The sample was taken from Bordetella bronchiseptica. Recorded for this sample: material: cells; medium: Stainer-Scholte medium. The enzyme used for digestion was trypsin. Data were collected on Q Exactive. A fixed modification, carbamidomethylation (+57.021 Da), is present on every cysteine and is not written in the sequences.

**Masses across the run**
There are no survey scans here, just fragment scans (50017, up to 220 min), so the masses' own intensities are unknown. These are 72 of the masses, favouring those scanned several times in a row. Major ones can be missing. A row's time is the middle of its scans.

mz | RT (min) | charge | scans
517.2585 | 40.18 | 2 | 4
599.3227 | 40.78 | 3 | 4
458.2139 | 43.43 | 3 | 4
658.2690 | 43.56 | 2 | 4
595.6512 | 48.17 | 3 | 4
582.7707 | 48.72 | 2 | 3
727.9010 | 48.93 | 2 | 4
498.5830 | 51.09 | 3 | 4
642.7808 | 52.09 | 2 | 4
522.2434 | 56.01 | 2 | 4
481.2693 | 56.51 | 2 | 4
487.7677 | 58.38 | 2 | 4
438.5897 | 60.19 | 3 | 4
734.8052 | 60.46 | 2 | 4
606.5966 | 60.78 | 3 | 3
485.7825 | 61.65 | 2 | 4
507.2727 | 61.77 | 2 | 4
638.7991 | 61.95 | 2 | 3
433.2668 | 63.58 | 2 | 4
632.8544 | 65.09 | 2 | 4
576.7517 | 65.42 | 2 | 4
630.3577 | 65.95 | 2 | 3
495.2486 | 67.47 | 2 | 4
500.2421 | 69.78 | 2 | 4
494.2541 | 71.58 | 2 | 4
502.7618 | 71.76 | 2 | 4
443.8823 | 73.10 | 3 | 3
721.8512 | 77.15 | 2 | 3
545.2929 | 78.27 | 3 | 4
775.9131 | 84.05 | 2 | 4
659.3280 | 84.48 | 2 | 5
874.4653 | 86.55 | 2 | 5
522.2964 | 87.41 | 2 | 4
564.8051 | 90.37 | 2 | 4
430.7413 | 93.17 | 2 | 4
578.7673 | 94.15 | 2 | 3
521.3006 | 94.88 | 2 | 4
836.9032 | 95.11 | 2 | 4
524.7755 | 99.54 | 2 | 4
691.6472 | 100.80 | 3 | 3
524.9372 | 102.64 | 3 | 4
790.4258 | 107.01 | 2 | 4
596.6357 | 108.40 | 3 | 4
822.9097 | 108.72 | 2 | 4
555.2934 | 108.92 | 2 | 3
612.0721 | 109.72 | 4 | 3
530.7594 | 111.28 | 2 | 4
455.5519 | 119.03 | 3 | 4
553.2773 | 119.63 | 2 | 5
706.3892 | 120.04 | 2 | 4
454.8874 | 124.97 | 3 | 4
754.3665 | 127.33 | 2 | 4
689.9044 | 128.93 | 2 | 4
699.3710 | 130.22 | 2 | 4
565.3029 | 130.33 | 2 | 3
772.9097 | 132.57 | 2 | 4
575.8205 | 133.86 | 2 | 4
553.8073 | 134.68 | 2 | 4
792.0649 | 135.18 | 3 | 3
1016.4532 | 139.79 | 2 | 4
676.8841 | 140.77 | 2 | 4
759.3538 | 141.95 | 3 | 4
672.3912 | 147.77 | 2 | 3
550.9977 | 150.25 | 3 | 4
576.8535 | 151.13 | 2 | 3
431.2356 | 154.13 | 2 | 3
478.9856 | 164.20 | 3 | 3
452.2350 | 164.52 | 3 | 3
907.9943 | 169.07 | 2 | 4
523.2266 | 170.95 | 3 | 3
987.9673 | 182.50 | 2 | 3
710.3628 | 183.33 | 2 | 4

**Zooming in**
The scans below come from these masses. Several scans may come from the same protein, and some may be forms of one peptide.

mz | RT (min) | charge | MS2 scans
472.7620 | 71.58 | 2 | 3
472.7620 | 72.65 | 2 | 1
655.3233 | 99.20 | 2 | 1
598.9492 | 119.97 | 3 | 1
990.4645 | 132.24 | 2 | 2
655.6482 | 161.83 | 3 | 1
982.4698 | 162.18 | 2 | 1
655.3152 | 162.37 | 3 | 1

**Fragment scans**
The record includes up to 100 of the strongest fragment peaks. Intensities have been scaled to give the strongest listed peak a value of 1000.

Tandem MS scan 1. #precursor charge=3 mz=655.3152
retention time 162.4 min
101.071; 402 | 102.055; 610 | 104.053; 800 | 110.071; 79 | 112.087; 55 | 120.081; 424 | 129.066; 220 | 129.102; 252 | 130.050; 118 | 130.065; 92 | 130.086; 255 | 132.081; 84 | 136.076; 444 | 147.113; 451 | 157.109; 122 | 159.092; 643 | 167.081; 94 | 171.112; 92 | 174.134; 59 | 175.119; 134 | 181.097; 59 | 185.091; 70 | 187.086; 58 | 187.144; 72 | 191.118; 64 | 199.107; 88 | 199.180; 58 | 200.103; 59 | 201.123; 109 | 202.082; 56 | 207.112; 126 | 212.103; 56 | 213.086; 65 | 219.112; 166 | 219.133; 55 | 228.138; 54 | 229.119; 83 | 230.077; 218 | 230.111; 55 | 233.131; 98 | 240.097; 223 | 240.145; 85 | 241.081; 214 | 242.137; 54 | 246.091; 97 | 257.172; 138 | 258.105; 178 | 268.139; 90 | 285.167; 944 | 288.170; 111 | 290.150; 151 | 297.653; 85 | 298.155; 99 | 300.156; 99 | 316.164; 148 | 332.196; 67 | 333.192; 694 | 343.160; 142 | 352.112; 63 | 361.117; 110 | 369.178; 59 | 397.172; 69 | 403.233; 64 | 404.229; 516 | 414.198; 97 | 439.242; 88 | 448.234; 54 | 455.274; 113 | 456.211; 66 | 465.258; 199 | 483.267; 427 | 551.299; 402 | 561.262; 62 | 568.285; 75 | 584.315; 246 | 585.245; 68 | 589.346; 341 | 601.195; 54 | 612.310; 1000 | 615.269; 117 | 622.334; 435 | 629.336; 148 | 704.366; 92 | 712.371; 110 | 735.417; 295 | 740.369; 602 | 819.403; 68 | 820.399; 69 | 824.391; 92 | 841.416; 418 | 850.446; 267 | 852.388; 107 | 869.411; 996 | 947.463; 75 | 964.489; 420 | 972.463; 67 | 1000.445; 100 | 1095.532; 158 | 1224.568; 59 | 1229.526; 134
Fragment annotation: 147.113: y1+, 333.192: y2+, 404.229: y3+, 551.299: y4+, 622.334: y5+, 735.417: y6+, 850.446: y7+, 964.489: y8+, 1095.532: y9+, 1224.568: y10+, 285.167: b2+, 483.267: b4+, 242.137: b4++, 612.310: b5+, 740.369: b6+, 869.411: b7+, 1000.445: b8+, 1229.526: b10+, 615.269: b10++, 129.102: y1-H2O+, 130.086: y1-NH3+, 316.164: y2-NH3+, 947.463: y8-NH3+, 268.139: b2-NH3+, 465.258: b4-H2O+, 233.131: b4-H2O++, 297.653: b5-H2O++, 852.388: b7-NH3+, 257.172: a2+, 455.274: a4+, 584.315: a5+, 712.371: a6+, 841.416: a7+, 972.463: a8+, 171.112: int PT-CO, 181.097: int PT-H2O, 191.118: int AF-CO, 199.107: int PT, 201.123: int DL-CO, 202.082: int ND-CO, 219.112: int AF, 229.119: int DL, 230.077: int ND, 246.091: int MN, 290.150: int AFA, 300.156: int DLA, 332.196: int LAF, 343.160: int NDL, 361.117: int MND, 403.233: int LAFA, 414.198: int NDLA, 456.211: int QPTE, 101.071: Imm-Q, 102.055: Imm-E, 104.053: Imm-M, 112.087: Imm-R-NH3, 120.081: Imm-F, 159.092: Imm-W
Call: RQPTEQEMNDLAFAWK, firm
Protein: Bifunctional purine biosynthesis protein PurH (purH, A0ABR4RB19)

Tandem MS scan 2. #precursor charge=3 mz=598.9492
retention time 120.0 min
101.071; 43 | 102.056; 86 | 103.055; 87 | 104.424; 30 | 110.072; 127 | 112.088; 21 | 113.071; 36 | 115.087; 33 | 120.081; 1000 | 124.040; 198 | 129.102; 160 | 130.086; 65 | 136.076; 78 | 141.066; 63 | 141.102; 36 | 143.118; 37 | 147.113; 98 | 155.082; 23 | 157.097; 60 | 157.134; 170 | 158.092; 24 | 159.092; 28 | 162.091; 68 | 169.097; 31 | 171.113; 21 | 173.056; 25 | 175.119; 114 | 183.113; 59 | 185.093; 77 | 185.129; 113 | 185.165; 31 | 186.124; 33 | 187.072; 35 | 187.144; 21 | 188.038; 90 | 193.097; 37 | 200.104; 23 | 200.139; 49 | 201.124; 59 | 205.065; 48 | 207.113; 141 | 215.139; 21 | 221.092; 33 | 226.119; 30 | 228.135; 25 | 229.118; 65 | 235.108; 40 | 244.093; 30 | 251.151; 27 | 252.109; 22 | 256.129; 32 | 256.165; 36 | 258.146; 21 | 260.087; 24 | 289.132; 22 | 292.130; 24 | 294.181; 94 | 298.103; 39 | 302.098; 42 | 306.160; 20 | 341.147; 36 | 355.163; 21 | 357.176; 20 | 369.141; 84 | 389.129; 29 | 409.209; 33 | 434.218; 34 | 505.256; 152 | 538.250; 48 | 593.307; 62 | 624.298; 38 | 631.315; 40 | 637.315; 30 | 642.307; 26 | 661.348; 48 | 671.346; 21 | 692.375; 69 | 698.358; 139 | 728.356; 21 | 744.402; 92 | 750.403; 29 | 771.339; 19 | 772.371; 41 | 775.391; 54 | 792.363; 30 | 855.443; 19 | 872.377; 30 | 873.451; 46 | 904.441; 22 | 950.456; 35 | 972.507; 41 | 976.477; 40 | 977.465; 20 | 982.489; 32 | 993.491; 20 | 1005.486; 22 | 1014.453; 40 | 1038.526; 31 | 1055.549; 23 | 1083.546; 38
Fragment annotation: none made
Call: unknown
Part of the spectrum fits: VELHNVVTENGVAQMR, charge 3, m/z 599.31; its peaks: 175.119: y1+, 229.118: b2+, 306.160: y2+, 434.218: y3+, 505.256: y4+, 593.307: b5+, 661.348: y6+, 692.375: b6+, 775.391: y7+

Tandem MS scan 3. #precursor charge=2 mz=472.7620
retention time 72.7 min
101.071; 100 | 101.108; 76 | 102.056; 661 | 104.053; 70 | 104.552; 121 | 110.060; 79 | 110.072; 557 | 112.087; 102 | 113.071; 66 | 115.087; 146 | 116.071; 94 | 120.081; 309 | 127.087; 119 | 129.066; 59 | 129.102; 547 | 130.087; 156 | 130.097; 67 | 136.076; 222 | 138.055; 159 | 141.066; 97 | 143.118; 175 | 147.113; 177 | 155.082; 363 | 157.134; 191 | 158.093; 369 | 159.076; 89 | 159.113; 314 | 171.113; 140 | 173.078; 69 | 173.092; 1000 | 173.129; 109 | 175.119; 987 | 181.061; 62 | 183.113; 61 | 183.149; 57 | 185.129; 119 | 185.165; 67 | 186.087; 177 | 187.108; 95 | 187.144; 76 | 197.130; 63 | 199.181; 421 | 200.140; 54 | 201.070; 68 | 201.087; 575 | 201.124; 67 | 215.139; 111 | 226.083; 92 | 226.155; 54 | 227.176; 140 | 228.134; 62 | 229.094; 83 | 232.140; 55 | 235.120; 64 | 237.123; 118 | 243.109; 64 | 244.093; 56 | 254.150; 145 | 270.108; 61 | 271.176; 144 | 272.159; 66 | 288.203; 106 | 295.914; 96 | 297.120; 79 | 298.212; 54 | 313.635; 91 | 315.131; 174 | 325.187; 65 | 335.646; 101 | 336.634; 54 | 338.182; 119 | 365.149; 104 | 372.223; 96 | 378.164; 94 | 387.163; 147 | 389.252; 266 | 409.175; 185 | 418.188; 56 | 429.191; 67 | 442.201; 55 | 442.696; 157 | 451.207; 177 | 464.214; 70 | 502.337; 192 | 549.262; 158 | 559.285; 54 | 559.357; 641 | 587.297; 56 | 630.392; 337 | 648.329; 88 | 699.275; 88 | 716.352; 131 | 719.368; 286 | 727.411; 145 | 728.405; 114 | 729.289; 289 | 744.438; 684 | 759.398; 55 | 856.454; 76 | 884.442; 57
Fragment annotation: 175.119: y1+, 288.203: y2+, 389.252: y3+, 502.337: y4+, 559.357: y5+, 630.392: y6+, 744.438: y7+, 201.087: b2+, 315.131: b3+, 158.093: y1-NH3+, 271.176: y2-NH3+, 372.223: y3-NH3+, 727.411: y7-NH3+, 856.454: y8-NH3+, 297.120: b3-H2O+, 173.092: a2+, 243.109: int NAG, 254.150: int GLT-H2O, 272.159: int GLT, 102.056: Imm-E, 112.087: Imm-R-NH3
Call: AENAGLTLR, firm
Protein: Bifunctional purine biosynthesis protein PurH (purH, A0ABR4RB19)

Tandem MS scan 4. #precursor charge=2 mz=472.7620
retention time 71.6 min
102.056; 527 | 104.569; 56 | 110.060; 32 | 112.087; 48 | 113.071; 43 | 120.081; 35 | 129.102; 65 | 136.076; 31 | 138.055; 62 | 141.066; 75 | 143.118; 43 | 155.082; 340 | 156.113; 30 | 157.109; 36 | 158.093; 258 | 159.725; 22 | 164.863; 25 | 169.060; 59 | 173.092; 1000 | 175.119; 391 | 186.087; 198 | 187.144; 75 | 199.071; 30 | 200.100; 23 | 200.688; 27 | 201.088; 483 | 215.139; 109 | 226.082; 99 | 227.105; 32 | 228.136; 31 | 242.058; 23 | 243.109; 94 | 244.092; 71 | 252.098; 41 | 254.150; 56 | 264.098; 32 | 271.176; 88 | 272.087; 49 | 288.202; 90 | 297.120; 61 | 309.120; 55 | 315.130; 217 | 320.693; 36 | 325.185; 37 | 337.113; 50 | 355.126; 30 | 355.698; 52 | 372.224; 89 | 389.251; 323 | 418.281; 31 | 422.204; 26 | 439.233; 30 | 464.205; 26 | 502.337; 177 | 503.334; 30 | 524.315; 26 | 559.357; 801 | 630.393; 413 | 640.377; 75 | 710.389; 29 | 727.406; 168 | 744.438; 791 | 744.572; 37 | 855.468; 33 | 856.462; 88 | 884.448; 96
The same precursor as scan 3. The peaks in common include scan 3's b3+, y1+, y2+, y3+, y4+, y5+, y6+ and y7+.
Fragment annotation: 175.119: y1+, 288.202: y2+, 389.251: y3+, 502.337: y4+, 559.357: y5+, 630.393: y6+, 744.438: y7+, 201.088: b2+, 315.130: b3+, 157.109: y1-H2O+, 158.093: y1-NH3+, 271.176: y2-NH3+, 372.224: y3-NH3+, 727.406: y7-NH3+, 855.468: y8-H2O+, 856.462: y8-NH3+, 297.120: b3-H2O+, 173.092: a2+, 186.087: int NA, 187.144: int LT-CO, 215.139: int LT, 226.082: int EN-H2O, 243.109: int NAG, 244.092: int EN, 102.056: Imm-E, 112.087: Imm-R-NH3
Call: AENAGLTLR, firm
Protein: Bifunctional purine biosynthesis protein PurH (purH, A0ABR4RB19)

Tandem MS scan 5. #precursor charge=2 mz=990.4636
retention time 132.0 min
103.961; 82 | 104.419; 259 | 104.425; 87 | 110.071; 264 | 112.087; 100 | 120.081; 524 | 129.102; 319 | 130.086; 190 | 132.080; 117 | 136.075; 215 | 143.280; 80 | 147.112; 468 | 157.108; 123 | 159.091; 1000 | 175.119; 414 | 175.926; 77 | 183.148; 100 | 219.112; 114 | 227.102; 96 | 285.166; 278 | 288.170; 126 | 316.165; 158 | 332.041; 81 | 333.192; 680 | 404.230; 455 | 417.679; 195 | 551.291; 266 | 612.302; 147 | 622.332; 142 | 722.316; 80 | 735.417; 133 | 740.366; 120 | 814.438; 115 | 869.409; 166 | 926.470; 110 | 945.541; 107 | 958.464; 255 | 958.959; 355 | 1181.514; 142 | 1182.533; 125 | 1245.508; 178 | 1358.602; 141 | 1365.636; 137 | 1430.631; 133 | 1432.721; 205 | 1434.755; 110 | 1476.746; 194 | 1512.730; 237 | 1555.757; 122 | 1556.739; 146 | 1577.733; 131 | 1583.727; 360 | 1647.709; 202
Against scan 1, this peptide measures about 15.99 Da heavier. Shared peaks include that scan's b6+, b7+, y1+, y2+, y3+, y4+, y5+ and y6+. Shifted by that mass: that scan's b10+ to 1245.508.
Fragment annotation: 147.112: y1+, 333.192: y2+, 404.230: y3+, 551.291: y4+, 622.332: y5+, 735.417: y6+, 285.166: b2+, 612.302: b5+, 740.366: b6+, 869.409: b7+, 1245.508: b10+, 1358.602: b11+, 129.102: y1-H2O+, 130.086: y1-NH3+, 316.165: y2-NH3+, 1181.514: b10-CH4SO+, 1365.636: b12-CH4SO+, 958.464: precursor-CH4SO++, 219.112: int AF, 112.087: Imm-R-NH3, 120.081: Imm-F, 159.091: Imm-W, 958.959: precursor-CH4SO++ isotope
Call: RQPTEQEM[Oxidation]NDLAFAWK, firm
Protein: Bifunctional purine biosynthesis protein PurH (purH, A0ABR4RB19)

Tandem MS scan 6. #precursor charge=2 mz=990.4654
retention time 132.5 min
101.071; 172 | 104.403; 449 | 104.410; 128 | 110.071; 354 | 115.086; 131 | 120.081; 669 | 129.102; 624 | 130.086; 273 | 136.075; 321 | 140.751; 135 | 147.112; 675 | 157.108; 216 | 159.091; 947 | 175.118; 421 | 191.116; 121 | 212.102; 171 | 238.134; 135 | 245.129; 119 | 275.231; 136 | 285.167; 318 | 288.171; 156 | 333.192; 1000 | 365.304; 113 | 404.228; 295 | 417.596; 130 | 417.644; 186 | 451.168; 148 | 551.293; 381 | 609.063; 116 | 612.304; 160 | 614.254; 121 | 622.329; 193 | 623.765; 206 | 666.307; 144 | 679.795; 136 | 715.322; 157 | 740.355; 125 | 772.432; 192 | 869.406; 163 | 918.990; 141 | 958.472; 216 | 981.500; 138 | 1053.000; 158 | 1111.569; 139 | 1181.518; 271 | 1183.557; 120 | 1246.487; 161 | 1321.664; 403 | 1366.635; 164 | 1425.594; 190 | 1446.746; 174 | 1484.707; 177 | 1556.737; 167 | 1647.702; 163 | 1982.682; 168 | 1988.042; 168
Same precursor as scan 5. The peaks in common include that scan's b5+, b6+, b7+, y1+, y2+, y3+, y4+ and y5+.
Fragment annotation: 147.112: y1+, 333.192: y2+, 404.228: y3+, 551.293: y4+, 622.329: y5+, 285.167: b2+, 612.304: b5+, 740.355: b6+, 869.406: b7+, 679.795: b11++, 715.322: b12++, 1647.702: b14+, 129.102: y1-H2O+, 130.086: y1-NH3+, 1181.518: b10-CH4SO+, 614.254: b10-H2O++, 101.071: Imm-Q, 120.081: Imm-F, 159.091: Imm-W
Call: RQPTEQEM[Oxidation]NDLAFAWK, firm
Protein: Bifunctional purine biosynthesis protein PurH (purH, A0ABR4RB19)

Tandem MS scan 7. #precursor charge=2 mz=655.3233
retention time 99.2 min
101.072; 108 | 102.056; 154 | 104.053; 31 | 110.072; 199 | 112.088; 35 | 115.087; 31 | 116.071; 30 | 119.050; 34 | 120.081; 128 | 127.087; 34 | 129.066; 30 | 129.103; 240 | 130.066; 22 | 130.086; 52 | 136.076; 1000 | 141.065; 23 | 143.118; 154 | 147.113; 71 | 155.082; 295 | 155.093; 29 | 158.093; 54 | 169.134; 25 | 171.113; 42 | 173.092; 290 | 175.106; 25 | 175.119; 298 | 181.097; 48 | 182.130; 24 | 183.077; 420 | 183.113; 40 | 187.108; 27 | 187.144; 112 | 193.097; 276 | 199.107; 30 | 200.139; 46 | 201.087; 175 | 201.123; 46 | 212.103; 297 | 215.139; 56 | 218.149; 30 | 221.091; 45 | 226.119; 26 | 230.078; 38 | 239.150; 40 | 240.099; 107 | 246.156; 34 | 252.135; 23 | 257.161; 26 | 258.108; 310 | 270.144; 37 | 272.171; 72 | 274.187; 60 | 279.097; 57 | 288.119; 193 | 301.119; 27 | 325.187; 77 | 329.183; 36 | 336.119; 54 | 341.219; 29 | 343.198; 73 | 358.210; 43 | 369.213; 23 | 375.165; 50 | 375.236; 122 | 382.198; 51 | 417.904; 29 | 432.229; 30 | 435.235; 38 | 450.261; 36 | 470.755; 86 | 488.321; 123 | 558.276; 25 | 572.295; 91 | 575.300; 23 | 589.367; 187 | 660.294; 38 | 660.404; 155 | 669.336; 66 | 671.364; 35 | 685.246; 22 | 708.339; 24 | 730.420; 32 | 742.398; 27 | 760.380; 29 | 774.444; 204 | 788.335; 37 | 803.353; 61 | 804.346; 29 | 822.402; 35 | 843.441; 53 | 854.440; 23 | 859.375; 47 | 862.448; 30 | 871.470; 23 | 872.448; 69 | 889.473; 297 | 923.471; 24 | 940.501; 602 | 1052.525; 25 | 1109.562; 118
Fragment annotation: 175.119: y1+, 274.187: y2+, 375.236: y3+, 488.321: y4+, 589.367: y5+, 660.404: y6+, 774.444: y7+, 889.473: y8+, 1052.525: y9+, 1109.562: y10+, 201.087: b2+, 258.108: b3+, 158.093: y1-NH3+, 257.161: y2-NH3+, 358.210: y3-NH3+, 871.470: y8-H2O+, 872.448: y8-NH3+, 183.077: b2-H2O+, 240.099: b3-H2O+, 102.056: a1+, 173.092: a2+, 101.072: int AG-CO, 129.066: int AG, 183.113: int TV-H2O, 187.144: int TL-CO, 193.097: int GY-CO, 201.123: int TV, 215.139: int TL, 221.091: int GY, 230.078: int DN, 279.097: int YD, 336.119: int GYD, 112.088: Imm-R-NH3, 136.076: Imm-Y
Call: EAGYDNATLTVR, firm
Protein: Polysaccharide deacetylase (L490_3247, A0ABR4RIH3)

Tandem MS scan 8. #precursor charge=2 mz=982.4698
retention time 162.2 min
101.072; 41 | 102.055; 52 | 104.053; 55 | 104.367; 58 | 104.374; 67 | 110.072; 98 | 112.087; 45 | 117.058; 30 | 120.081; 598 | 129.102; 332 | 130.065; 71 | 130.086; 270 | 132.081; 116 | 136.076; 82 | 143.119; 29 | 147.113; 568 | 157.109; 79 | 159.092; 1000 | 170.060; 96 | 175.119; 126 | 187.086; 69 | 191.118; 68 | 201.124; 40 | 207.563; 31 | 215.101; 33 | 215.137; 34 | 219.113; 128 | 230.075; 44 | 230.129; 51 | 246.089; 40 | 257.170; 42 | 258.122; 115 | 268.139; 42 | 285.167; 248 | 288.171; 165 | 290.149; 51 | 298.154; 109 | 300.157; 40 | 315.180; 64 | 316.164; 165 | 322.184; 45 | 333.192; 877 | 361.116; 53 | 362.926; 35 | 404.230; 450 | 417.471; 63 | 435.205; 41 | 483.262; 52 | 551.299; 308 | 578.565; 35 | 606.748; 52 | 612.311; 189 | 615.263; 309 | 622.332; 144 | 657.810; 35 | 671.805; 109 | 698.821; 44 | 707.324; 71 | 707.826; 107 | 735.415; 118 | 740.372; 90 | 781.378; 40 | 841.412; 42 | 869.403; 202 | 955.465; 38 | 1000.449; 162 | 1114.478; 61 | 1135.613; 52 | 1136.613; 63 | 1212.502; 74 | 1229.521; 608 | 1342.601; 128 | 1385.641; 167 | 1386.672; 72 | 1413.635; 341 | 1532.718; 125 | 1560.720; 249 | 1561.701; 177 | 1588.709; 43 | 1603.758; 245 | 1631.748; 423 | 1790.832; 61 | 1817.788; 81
Same neutral mass as scan 1, at another charge and at about the same time. Shared peaks include scan 1's b10+, b10++, y1+, y2+, y3+, y4+, y5+ and y6+.
Fragment annotation: 147.113: y1+, 333.192: y2+, 404.230: y3+, 551.299: y4+, 622.332: y5+, 735.415: y6+, 285.167: b2+, 483.262: b4+, 612.311: b5+, 740.372: b6+, 869.403: b7+, 1000.449: b8+, 1114.478: b9+, 1229.521: b10+, 615.263: b10++, 1342.601: b11+, 671.805: b11++, 1413.635: b12+, 707.324: b12++, 1560.720: b13+, 1631.748: b14+, 129.102: y1-H2O+, 130.086: y1-NH3+, 315.180: y2-H2O+, 316.164: y2-NH3+, 268.139: b2-NH3+, 1212.502: b10-NH3+, 606.748: b10-NH3++, 698.821: b12-NH3++, 257.170: a2+, 841.412: a7+, 1385.641: a12+, 1532.718: a13+, 1603.758: a14+, 191.118: int AF-CO, 219.113: int AF, 230.075: int ND, 230.129: int AW-CO, 246.089: int MN, 258.122: int AW, 290.149: int AFA, 300.157: int DLA, 361.116: int MND, 101.072: Imm-Q, 102.055: Imm-E, 104.053: Imm-M, 112.087: Imm-R-NH3, 120.081: Imm-F, 159.092: Imm-W, 707.826: b12++ isotope
Call: RQPTEQEMNDLAFAWK, firm
Protein: Bifunctional purine biosynthesis protein PurH (purH, A0ABR4RB19)

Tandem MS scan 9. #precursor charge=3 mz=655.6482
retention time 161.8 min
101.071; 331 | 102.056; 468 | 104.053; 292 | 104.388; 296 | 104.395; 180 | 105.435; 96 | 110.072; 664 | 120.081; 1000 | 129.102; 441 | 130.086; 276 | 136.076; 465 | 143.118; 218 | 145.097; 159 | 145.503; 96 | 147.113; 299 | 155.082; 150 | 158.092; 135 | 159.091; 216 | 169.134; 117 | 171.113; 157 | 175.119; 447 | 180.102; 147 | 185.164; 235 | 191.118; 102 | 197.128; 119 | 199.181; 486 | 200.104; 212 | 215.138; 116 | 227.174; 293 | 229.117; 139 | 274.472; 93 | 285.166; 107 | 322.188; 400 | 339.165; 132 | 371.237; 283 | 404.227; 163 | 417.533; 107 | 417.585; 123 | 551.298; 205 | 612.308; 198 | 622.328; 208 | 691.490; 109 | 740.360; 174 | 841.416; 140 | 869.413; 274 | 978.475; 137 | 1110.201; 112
Fragment annotation: 147.113: y1+, 404.227: y3+, 551.298: y4+, 622.328: y5+, 285.166: b2+, 612.308: b5+, 740.360: b6+, 869.413: b7+, 129.102: y1-H2O+, 130.086: y1-NH3+, 841.416: a7+, 101.071: Imm-Q, 102.056: Imm-E, 104.053: Imm-M, 120.081: Imm-F, 159.091: Imm-W
Call: RQPTEQEMNDLAFAWK at M+1, good; alternatively RQPTEQEMN[Deamidated]DLAFAWK, speculative
The extra dalton could be deamidation or an isotope peak.
Protein: Bifunctional purine biosynthesis protein PurH (purH, A0ABR4RB19)

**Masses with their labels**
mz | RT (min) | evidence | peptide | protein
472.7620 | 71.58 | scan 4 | AENAGLTLR | purH
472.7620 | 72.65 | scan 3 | AENAGLTLR | purH
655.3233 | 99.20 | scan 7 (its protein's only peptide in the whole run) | EAGYDNATLTVR | Polysaccharide deacetylase (A0ABR4RIH3) (rests on one peptide)
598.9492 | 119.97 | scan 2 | unlabelled | -
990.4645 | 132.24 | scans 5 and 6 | RQPTEQEM[Oxidation]NDLAFAWK | purH
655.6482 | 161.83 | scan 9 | RQPTEQEMNDLAFAWK at M+1 | purH
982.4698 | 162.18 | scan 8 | RQPTEQEMNDLAFAWK | purH
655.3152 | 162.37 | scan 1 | RQPTEQEMNDLAFAWK | purH

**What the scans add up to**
- Scans 1, 3, 4, 5, 6, 8 and 9: 2 peptides of Bifunctional purine biosynthesis protein PurH (purH, A0ABR4RB19). These scans cover residues 407-422 and 461-469 of its 529 residues.